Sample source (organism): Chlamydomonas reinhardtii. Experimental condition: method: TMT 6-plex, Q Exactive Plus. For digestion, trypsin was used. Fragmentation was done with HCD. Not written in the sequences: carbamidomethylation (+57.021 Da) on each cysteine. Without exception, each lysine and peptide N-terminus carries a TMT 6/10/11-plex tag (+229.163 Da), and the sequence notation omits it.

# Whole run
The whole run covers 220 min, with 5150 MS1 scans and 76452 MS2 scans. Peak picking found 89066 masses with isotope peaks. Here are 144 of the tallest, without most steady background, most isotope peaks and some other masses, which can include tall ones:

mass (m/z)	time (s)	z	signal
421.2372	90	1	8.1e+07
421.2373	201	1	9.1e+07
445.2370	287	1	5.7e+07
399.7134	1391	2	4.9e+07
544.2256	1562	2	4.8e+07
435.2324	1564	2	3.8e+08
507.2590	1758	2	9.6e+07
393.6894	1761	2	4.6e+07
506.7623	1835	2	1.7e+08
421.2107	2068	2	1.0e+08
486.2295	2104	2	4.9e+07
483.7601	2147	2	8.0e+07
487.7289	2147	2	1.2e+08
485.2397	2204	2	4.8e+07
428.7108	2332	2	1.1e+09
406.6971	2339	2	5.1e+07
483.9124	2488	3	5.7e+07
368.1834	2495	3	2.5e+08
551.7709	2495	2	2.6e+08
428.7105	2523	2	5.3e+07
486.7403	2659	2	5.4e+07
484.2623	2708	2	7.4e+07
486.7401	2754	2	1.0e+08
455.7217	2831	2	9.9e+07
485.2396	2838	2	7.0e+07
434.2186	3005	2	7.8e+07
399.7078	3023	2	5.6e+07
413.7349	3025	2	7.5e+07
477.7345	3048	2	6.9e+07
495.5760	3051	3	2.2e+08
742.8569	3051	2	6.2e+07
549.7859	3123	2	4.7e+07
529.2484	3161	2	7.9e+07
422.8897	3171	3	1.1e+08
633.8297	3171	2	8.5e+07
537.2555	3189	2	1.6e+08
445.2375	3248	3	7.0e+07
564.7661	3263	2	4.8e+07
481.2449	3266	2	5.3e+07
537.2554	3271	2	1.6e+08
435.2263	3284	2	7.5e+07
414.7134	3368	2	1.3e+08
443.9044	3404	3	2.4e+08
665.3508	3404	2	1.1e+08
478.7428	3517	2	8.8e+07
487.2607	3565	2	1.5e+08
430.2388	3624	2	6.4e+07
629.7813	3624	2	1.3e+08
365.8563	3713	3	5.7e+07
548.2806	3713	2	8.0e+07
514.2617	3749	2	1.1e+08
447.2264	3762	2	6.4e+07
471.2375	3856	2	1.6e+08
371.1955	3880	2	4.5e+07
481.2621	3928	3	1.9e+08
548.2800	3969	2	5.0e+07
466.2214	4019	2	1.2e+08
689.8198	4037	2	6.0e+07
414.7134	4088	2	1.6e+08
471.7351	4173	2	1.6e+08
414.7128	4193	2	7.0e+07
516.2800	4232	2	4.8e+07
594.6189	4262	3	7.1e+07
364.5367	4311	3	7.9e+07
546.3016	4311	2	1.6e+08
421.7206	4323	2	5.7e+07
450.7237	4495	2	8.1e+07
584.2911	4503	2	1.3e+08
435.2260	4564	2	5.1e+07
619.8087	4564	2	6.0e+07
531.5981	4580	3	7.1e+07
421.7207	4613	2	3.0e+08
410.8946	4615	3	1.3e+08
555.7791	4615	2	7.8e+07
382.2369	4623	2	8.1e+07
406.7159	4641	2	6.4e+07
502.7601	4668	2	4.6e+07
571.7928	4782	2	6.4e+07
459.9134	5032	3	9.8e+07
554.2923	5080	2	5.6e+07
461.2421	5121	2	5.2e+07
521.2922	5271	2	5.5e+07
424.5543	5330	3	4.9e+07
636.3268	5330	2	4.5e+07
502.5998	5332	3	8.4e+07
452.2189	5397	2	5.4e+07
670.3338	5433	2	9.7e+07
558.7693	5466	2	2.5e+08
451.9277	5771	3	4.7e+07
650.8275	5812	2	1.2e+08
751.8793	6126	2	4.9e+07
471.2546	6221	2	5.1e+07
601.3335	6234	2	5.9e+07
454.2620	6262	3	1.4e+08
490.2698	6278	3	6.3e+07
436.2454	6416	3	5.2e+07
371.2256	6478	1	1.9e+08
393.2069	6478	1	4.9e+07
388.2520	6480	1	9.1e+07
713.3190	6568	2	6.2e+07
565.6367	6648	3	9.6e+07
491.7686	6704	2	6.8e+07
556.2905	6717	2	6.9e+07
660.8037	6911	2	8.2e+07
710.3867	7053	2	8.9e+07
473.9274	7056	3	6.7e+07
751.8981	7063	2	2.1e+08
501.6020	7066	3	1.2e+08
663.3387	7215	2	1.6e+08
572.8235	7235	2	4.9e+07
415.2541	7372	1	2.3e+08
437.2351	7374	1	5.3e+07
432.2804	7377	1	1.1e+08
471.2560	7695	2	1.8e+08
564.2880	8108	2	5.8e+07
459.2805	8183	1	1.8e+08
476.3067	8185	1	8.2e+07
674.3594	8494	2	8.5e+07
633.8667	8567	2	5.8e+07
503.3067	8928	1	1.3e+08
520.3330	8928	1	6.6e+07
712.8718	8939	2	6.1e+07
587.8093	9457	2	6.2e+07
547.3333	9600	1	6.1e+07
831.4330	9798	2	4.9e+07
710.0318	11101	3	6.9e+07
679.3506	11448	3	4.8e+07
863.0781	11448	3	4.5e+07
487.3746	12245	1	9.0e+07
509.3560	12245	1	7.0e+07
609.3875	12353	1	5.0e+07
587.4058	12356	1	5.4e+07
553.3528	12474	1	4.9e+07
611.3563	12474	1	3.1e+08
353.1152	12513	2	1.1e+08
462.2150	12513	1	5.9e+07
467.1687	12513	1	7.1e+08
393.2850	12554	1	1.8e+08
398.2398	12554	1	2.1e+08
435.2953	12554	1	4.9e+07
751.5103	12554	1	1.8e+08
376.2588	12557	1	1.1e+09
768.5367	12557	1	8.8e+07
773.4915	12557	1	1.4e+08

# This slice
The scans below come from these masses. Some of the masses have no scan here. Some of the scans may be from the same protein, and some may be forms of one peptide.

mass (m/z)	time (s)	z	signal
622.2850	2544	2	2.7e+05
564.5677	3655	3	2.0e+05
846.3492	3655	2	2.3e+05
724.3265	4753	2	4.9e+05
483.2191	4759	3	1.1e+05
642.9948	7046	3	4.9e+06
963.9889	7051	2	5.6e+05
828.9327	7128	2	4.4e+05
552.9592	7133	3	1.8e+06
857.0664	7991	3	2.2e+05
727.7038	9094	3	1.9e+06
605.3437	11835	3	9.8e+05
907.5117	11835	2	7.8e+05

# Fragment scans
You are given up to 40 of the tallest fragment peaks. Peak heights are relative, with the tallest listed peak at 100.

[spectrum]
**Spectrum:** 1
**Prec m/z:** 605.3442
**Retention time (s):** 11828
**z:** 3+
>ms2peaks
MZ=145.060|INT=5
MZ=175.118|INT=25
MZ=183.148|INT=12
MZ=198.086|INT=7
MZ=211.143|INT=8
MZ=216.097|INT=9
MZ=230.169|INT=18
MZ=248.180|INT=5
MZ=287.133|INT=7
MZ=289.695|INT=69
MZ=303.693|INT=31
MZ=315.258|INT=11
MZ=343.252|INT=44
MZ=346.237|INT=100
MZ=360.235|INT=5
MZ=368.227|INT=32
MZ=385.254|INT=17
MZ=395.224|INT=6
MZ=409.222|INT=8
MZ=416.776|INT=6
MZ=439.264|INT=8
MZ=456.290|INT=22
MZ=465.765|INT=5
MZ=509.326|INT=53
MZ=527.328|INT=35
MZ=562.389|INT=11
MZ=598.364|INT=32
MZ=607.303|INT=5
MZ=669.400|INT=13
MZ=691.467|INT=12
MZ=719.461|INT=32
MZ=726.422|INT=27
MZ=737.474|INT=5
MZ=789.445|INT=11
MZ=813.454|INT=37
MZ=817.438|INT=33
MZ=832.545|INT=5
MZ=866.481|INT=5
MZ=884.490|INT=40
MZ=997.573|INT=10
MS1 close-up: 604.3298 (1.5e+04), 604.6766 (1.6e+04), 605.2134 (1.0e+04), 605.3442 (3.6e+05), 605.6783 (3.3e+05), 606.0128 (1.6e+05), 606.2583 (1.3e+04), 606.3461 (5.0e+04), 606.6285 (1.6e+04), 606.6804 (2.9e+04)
Identified fragments: y1 +R (175.12), y3 +PL (385.25), y4 +A (456.29), y5 +A (527.33), y6 +A (598.36), y7 +A (669.40), y8 +G (726.42), y9 +S (813.45), y10 +A (884.49), y11 +L (997.57), b1 +L (343.25), b3 +PS[Phospho] (607.30), b5 +PL (817.44), y3-17 (368.23), y4-17 (439.26), y10-18 (866.48), b3-98 (509.33), b5-98 (719.46), b6-98 (832.55), a1 (315.26), a5 (789.45), internal SG (145.06), internal PL-28 (183.15), internal ASG-18 (198.09), internal PL (211.14), internal ASG (216.10), internal ASGA (287.13), whole tag (230.17)
Leading candidate: LPS[Phospho]PLLASGAAAAPLR [99%]
Source protein: 1,3-beta-glucan synthase (CHLRE_13g574900v5, A0A2K3CZX6)

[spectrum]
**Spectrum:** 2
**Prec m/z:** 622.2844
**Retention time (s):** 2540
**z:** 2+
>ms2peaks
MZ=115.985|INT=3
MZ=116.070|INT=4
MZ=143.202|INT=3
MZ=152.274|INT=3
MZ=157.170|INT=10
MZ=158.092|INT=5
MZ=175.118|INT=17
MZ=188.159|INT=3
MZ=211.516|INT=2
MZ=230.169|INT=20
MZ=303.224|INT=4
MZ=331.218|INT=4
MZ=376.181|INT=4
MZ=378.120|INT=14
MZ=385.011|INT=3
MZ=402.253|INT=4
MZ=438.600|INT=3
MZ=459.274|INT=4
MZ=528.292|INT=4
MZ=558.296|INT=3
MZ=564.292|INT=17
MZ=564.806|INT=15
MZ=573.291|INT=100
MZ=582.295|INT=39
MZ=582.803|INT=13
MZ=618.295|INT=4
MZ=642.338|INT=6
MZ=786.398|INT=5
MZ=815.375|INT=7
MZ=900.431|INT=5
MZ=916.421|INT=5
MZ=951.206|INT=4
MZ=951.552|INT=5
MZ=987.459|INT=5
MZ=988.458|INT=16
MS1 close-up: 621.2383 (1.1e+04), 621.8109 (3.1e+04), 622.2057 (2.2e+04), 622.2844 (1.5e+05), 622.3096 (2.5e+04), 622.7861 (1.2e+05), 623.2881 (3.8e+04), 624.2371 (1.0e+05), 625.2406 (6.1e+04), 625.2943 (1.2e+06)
Identified fragments: y1 +R (175.12), y7 (618.30), b1 +T (331.22), b2 +A (402.25), b3 +G (459.27), y1-17 (158.09), y10-98 (815.38), b4-98 (528.29), b5-98 (642.34), b7-98 (786.40), b9-98 (900.43), a1 (303.22), parent-98^2 (573.29), whole tag (230.17)
Leading candidate: TAGS[Phospho]NGSGGAR [95%]
Source protein: 1,3-beta-glucan synthase (CHLRE_13g574900v5, A0A2K3CZX6)

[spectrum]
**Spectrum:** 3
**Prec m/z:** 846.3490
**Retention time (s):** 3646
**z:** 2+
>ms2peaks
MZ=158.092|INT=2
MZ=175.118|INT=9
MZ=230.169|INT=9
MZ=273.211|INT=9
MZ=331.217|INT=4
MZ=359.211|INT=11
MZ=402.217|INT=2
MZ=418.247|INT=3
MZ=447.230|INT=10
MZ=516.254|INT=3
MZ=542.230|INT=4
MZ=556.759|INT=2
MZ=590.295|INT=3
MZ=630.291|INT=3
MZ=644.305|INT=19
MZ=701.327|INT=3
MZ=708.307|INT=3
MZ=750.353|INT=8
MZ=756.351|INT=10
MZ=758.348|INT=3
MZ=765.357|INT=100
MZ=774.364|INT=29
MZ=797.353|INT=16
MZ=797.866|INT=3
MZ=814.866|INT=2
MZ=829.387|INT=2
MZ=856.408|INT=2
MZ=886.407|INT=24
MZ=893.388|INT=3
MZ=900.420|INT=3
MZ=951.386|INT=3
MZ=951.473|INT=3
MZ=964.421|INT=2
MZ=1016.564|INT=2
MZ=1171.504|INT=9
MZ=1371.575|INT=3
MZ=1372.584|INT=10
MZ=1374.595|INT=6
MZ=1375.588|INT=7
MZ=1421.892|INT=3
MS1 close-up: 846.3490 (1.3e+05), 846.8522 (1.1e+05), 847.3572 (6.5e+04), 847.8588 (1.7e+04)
Identified fragments: y1 +R (175.12), y5 (447.23), b1 +E (359.21), b4 +SM[Oxidation]D (708.31), b7 +GGA (893.39), b8 +A (964.42), y1-17 (158.09), y6-98 (516.25), y8-98 (630.29), y9-98 (701.33), y11-98 (829.39), y12-98 (886.41), b4-64 (644.31), b6-64 (758.35), b8-64 (900.42), a1 (331.22), a2 (418.25), parent-98^2 (797.35), whole tag (230.17)
Leading candidate: ESM[Oxidation]DGGAAGGS[Phospho]GAGSR [95%]
Source protein: 1,3-beta-glucan synthase (CHLRE_13g574900v5, A0A2K3CZX6)

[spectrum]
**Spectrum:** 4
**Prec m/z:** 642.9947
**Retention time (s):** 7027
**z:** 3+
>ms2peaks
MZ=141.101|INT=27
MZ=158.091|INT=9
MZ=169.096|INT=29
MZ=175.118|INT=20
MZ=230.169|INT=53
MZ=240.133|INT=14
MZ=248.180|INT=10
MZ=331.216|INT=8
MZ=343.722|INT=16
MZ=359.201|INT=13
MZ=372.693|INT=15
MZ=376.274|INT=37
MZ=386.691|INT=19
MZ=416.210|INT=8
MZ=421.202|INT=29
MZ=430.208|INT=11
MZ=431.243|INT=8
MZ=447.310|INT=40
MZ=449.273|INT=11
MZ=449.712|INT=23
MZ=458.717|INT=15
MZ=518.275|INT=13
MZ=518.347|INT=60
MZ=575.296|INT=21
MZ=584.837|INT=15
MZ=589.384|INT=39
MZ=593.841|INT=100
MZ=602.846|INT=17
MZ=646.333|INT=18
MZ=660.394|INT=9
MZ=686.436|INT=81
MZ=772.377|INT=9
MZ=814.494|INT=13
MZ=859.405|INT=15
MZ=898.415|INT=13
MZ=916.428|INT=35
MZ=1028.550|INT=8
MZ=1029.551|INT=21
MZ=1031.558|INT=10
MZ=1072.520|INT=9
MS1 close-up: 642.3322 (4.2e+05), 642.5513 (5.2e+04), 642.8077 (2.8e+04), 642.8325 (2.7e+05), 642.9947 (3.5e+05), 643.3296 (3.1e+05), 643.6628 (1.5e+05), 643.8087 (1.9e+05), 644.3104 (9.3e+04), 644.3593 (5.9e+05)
Identified fragments: y1 +K (376.27), y2 +A (447.31), y3 +A (518.35), y4 +A (589.38), y5 +P (686.44), y5^2 (343.72), y7 +GA (814.49), b2 +NS (431.24), b3 +S (518.28), b4 +G (575.30), b5 +A (646.33), b7-98 (772.38), b8-98 (859.41), b9-98 (916.43), b11-98 (1072.52), internal AP-28 (141.10), internal AP (169.10), internal APA (240.13), whole tag (230.17)
Leading candidate: NSSGAS[Phospho]GSGVGAPAAAK [95%]
Source protein: 1,3-beta-glucan synthase (CHLRE_13g574900v5, A0A2K3CZX6)

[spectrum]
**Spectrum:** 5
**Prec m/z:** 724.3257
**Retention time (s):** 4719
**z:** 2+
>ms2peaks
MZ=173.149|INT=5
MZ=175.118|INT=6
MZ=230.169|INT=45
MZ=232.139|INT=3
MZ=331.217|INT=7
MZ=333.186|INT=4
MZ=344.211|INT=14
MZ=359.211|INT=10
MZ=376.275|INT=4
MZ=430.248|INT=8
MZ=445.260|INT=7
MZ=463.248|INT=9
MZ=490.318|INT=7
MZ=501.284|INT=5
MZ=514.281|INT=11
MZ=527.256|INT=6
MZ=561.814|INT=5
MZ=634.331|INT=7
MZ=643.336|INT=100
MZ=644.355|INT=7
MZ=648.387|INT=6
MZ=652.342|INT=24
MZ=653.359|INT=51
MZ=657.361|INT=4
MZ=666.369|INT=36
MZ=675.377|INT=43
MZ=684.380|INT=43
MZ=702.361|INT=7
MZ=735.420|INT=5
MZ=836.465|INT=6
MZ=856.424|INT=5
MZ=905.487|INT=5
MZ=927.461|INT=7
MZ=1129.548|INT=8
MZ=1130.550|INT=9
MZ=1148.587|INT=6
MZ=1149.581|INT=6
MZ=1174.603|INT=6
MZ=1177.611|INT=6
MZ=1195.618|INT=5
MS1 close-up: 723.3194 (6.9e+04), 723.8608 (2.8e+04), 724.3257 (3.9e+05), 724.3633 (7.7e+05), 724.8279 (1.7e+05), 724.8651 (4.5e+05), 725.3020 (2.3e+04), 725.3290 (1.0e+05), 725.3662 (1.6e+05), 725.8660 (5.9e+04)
Identified fragments: y1 +R (175.12), y2 +G (232.14), y3 +T (333.19), b1 +E (359.21), b2 +A (430.25), b3 +A (501.28), b6 +GSG (702.36), a1 (331.22), whole tag (230.17)
Leading candidate: EAAGSGM[Oxidation]S[Phospho]VTGR [60%] or EAAGS[Phospho]GM[Oxidation]SVTGR [30%]
The peaks do not settle the modification site.
Source protein: 1,3-beta-glucan synthase (CHLRE_13g574900v5, A0A2K3CZX6)

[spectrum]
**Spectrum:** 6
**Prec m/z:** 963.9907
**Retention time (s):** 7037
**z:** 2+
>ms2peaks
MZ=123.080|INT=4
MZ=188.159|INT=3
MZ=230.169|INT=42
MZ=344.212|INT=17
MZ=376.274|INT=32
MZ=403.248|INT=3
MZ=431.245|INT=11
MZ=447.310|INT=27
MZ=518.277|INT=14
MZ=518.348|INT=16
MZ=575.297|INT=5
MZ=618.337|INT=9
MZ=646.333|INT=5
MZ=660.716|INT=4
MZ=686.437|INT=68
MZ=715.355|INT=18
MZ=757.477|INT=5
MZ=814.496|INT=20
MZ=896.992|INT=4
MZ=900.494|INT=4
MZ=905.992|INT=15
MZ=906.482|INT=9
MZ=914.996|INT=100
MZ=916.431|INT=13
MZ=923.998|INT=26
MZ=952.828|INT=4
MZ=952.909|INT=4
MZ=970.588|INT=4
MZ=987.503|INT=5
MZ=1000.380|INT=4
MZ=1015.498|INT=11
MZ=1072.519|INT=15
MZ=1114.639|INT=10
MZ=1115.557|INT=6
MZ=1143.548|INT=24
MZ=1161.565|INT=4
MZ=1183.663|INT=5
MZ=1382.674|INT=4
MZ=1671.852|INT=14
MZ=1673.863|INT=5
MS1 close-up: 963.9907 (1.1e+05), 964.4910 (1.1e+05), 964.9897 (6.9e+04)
The same neutral mass as scan 4, in a different charge state and at about the same time. The peaks in common include that scan's b3, b4, b5, y1, y2, y3, y5 and y7.
Identified fragments: y1 +K (376.27), y2 +A (447.31), y3 +A (518.35), y5 +PA (686.44), y6 +A (757.48), y7 +G (814.50), y9 +GV (970.59), y11 +GS (1114.64), b1 +N (344.21), b2 +S (431.25), b3 +S (518.28), b4 +G (575.30), b5 +A (646.33), y12-98 (1183.66), b6-98 (715.36), b9-98 (916.43), b10-98 (1015.50), b11-98 (1072.52), b12-98 (1143.55), b15-98 (1382.67), a2 (403.25), a5 (618.34), parent-98^2 (915.00), whole tag (230.17)
Leading candidate: NSSGAS[Phospho]GSGVGAPAAAK [98%]
Source protein: 1,3-beta-glucan synthase (CHLRE_13g574900v5, A0A2K3CZX6)

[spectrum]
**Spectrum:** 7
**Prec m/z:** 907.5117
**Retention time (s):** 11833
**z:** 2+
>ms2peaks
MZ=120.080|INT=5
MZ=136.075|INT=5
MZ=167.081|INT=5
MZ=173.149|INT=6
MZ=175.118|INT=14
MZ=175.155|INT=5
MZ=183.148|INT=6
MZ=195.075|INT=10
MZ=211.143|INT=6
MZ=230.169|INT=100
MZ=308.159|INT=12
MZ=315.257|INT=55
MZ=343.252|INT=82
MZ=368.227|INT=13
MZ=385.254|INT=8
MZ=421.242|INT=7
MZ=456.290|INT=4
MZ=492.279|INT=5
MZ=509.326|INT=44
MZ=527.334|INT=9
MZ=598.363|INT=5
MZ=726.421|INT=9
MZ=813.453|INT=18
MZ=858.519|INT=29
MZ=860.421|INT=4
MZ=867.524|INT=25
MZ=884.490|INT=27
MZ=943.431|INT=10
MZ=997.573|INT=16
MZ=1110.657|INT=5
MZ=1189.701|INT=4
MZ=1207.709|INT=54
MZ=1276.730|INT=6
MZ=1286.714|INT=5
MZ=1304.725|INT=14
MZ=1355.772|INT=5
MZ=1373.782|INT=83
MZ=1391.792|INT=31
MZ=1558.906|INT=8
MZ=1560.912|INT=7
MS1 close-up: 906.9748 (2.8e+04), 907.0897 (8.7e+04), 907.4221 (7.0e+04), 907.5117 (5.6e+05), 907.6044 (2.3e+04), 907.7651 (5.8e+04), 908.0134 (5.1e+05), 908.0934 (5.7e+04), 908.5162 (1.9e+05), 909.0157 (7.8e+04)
Same neutral mass as scan 1, in a different charge state and at about the same time. Recurring here: that scan's y1, y3, y4, y6, y8, y9, y10 and y11.
Identified fragments: y1 +R (175.12), y3 +PL (385.25), y4 +A (456.29), y6 +AA (598.36), y8 +GA (726.42), y9 +S (813.45), y10 +A (884.49), y11 +L (997.57), y12 +L (1110.66), y13 +P (1207.71), b1 +L (343.25), y3-17 (368.23), y14-98 (1276.73), y15-98 (1373.78), b3-98 (509.33), b11-98 (1189.70), a1 (315.26), parent-98^2 (858.52), internal PL-28 (183.15), internal PL (211.14), whole tag (230.17)
Leading candidate: LPS[Phospho]PLLASGAAAAPLR [99%]
Source protein: 1,3-beta-glucan synthase (CHLRE_13g574900v5, A0A2K3CZX6)

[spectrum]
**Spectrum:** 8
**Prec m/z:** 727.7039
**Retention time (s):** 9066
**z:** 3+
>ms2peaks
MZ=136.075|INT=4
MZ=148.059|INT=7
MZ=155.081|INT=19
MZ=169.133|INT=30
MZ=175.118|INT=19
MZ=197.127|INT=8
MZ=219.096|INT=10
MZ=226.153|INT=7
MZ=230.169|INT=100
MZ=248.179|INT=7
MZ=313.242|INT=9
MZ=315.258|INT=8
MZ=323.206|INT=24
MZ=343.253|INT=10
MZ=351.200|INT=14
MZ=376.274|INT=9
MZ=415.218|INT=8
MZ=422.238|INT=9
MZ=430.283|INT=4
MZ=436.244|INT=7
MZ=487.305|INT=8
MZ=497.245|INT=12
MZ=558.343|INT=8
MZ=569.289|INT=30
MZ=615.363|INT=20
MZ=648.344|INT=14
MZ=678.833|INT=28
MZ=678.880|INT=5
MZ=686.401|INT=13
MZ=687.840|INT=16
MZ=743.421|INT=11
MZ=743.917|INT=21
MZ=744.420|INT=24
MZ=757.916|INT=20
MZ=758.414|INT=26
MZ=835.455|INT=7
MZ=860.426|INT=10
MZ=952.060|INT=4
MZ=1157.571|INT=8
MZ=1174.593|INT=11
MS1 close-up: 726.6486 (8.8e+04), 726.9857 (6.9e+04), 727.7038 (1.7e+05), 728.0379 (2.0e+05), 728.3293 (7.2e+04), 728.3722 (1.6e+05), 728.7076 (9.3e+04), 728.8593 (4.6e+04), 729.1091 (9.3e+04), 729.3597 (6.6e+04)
Identified fragments: y1 +E (148.06), y2 +A (219.10), y4 +PV (415.22), y6 +PG (569.29), b1 +L (343.25), b2 +S (430.28), b3 +G (487.31), b4 +A (558.34), b5 +G (615.36), b6 +A (686.40), b7 +G (743.42), b12-98 (1157.57), b13-98^2 (757.92), a1 (315.26), internal PGPV (351.20), internal PGPVA (422.24), whole tag (230.17), b13-98^2+i (758.41)
Leading candidate: LSGAGAGSS[Phospho]GSNKPGPVAE [35%] or LSGAGAGSSGS[Phospho]NKPGPVAE [30%] or LSGAGAGS[Phospho]SGSNKPGPVAE [30%]
The peaks do not settle the modification site.
Source protein: 1,3-beta-glucan synthase (CHLRE_13g574900v5, A0A2K3CZX6)

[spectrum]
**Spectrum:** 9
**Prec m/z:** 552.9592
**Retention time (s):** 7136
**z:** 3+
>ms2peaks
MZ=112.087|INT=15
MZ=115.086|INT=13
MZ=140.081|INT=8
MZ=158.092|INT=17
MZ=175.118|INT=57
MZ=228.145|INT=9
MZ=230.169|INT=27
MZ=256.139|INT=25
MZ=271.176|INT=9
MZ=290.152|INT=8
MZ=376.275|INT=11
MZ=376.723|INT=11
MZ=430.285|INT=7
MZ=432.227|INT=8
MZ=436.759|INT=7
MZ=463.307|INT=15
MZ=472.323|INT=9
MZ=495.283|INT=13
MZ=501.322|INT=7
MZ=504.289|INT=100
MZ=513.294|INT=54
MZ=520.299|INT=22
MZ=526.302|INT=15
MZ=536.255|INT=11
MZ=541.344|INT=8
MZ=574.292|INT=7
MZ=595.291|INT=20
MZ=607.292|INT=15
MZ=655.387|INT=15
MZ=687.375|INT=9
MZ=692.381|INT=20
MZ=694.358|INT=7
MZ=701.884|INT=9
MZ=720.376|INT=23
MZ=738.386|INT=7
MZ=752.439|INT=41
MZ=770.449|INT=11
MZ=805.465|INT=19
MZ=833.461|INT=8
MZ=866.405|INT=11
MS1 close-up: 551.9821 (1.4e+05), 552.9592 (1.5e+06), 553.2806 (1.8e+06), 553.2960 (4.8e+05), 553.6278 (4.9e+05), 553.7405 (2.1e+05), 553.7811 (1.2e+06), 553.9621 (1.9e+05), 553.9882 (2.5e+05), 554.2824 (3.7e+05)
Identified fragments: y1 +R (175.12), b2 +LS (430.29), b3 +A (501.32), b7^2 (436.76), y1-17 (158.09), y6-98 (574.29), y7-98 (687.38), parent-98^3 (520.30), imm R-17 (112.09), whole tag (230.17)
Leading candidate: LSATGGRLSAT[Phospho]GTR [45%] or LSATGGRLS[Phospho]ATGTR [35%] or LSATGGRLSATGT[Phospho]R [5%]
The peaks do not settle the modification site.
Source protein: 1,3-beta-glucan synthase (CHLRE_13g574900v5, A0A2K3CZX6)

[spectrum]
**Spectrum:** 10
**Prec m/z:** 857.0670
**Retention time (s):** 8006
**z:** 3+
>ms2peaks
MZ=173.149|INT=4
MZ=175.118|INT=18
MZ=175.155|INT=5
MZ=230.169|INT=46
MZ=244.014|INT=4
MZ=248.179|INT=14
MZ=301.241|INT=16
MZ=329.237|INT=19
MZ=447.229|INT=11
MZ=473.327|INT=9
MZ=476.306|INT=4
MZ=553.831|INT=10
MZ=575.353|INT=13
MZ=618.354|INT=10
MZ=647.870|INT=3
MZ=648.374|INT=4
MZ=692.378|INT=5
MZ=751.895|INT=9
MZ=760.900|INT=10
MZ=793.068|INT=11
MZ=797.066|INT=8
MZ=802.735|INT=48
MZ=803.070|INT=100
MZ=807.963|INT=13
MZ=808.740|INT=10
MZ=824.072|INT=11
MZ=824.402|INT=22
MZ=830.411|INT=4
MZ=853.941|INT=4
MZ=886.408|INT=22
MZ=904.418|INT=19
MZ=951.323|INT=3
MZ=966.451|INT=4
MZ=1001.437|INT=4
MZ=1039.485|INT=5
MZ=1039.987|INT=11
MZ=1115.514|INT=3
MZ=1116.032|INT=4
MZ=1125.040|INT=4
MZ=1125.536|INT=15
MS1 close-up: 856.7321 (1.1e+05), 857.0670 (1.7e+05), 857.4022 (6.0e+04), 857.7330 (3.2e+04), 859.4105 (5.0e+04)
Identified fragments: y1 +R (175.12), y5 (447.23), b1 +V (329.24), b2 +F (476.31), b4 +SE (692.38), b6^2 +GK (553.83), b7^2 +E (618.35), y12-98 (886.41), y13-98 (1001.44), a1 (301.24), parent-98^3 (824.07), whole tag (230.17), parent-98^3+i (824.40)
Leading candidate: VFSEGKESM[Oxidation]DGGAAGGS[Phospho]GAGSR at M+1 [60%] or VFSEGKES[Phospho]M[Oxidation]DGGAAGGSGAGSR at M+1 [25%]
The peaks do not settle the modification site.
Source protein: 1,3-beta-glucan synthase (CHLRE_13g574900v5, A0A2K3CZX6)

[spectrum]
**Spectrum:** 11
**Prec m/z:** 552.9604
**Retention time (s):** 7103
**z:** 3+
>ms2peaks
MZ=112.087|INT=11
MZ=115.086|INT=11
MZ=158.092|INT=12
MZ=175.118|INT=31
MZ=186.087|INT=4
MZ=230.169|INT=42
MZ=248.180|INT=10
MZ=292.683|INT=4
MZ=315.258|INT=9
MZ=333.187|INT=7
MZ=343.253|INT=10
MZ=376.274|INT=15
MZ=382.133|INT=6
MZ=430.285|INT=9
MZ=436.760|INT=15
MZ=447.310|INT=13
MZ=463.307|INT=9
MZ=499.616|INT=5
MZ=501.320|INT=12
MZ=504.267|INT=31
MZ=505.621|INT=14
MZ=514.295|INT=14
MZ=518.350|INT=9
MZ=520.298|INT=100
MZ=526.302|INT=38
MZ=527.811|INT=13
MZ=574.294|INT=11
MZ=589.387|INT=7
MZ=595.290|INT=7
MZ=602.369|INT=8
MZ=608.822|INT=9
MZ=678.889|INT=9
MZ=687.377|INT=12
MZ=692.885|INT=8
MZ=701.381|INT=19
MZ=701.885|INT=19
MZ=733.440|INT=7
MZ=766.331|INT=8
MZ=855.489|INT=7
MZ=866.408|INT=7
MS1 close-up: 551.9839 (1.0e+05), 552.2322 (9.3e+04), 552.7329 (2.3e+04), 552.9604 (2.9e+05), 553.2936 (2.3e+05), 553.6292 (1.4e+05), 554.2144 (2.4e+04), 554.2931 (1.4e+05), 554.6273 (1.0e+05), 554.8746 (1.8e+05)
Identified fragments: y1 +R (175.12), y3 +GT (333.19), b1 +L (343.25), b2 +S (430.29), b3 +A (501.32), b4 +T (602.37), b7^2 +GGR (436.76), y1-17 (158.09), y6-98 (574.29), y7-98 (687.38), y13-98^2 (608.82), b7-17 (855.49), b9-98^2 (527.81), b13-98^2 (692.89), a1 (315.26), parent-98^3 (520.30), imm R-17 (112.09), whole tag (230.17)
Leading candidate: LSATGGRLS[Phospho]ATGTR [85%] or LSATGGRLSAT[Phospho]GTR [15%]
The peaks do not settle the modification site.
Source protein: 1,3-beta-glucan synthase (CHLRE_13g574900v5, A0A2K3CZX6)

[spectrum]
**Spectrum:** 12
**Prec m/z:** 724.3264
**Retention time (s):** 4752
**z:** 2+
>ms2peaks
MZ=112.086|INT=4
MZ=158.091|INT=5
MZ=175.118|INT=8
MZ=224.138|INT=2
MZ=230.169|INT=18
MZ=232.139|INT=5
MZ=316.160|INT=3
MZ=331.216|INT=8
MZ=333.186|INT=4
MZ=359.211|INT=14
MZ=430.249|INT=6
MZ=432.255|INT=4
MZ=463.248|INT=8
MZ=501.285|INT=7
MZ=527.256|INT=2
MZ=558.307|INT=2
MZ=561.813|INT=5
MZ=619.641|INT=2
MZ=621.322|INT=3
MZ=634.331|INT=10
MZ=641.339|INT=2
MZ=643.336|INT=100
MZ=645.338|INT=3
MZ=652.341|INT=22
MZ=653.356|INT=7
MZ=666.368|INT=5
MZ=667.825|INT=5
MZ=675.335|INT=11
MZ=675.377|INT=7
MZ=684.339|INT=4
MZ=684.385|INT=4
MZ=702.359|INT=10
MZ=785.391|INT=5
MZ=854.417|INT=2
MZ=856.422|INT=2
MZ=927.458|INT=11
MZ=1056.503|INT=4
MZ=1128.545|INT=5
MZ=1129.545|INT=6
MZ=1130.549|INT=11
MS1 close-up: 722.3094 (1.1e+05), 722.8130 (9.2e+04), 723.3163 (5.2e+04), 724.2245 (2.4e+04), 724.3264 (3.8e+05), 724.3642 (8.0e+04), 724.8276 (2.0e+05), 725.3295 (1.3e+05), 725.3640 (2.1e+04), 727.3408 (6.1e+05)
Identified fragments: y1 +R (175.12), y2 +G (232.14), y3 +T (333.19), y4 +V (432.26), b1 +E (359.21), b2 +A (430.25), b3 +A (501.29), b4 +G (558.31), b5 +S (645.34), b6 +G (702.36), y1-17 (158.09), y3-17 (316.16), b7-64 (785.39), a1 (331.22), parent-98^2 (675.34), imm R-17 (112.09), whole tag (230.17)
Leading candidate: EAAGSGM[Oxidation]S[Phospho]VTGR [98%]
Source protein: 1,3-beta-glucan synthase (CHLRE_13g574900v5, A0A2K3CZX6)

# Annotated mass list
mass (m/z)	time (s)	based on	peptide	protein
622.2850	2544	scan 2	TAGS[Phospho]NGSGGAR	1,3-beta-glucan synthase (A0A2K3CZX6)
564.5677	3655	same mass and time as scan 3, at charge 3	ESM[Oxidation]DGGAAGGS[Phospho]GAGSR	1,3-beta-glucan synthase (A0A2K3CZX6)
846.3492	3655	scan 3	ESM[Oxidation]DGGAAGGS[Phospho]GAGSR	1,3-beta-glucan synthase (A0A2K3CZX6)
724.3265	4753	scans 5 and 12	EAAGSGM[Oxidation]S[Phospho]VTGR	1,3-beta-glucan synthase (A0A2K3CZX6)
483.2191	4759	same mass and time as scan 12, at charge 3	EAAGSGM[Oxidation]S[Phospho]VTGR	1,3-beta-glucan synthase (A0A2K3CZX6)
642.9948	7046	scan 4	NSSGAS[Phospho]GSGVGAPAAAK	1,3-beta-glucan synthase (A0A2K3CZX6)
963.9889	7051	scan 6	NSSGAS[Phospho]GSGVGAPAAAK	1,3-beta-glucan synthase (A0A2K3CZX6)
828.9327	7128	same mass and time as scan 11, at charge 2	LSATGGRLS[Phospho]ATGTR (site uncertain)	1,3-beta-glucan synthase (A0A2K3CZX6)
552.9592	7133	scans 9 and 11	LSATGGRLS[Phospho]ATGTR (site uncertain)	1,3-beta-glucan synthase (A0A2K3CZX6)
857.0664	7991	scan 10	VFSEGKESM[Oxidation]DGGAAGGS[Phospho]GAGSR at M+1 (site uncertain)	1,3-beta-glucan synthase (A0A2K3CZX6)
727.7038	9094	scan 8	LSGAGAGSS[Phospho]GSNKPGPVAE (site uncertain)	1,3-beta-glucan synthase (A0A2K3CZX6)
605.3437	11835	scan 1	LPS[Phospho]PLLASGAAAAPLR	1,3-beta-glucan synthase (A0A2K3CZX6)
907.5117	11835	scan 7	LPS[Phospho]PLLASGAAAAPLR	1,3-beta-glucan synthase (A0A2K3CZX6)

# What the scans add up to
- Scans 1, 2, 3, 4, 5, 6, 7, 8, 9, 10, 11 and 12: 8 peptides of 1,3-beta-glucan synthase (CHLRE_13g574900v5, A0A2K3CZX6). These scans cover residues 1490-1501, 1546-1567, 1580-1612, 1647-1657 and 1672-1704 of its 3592 residues.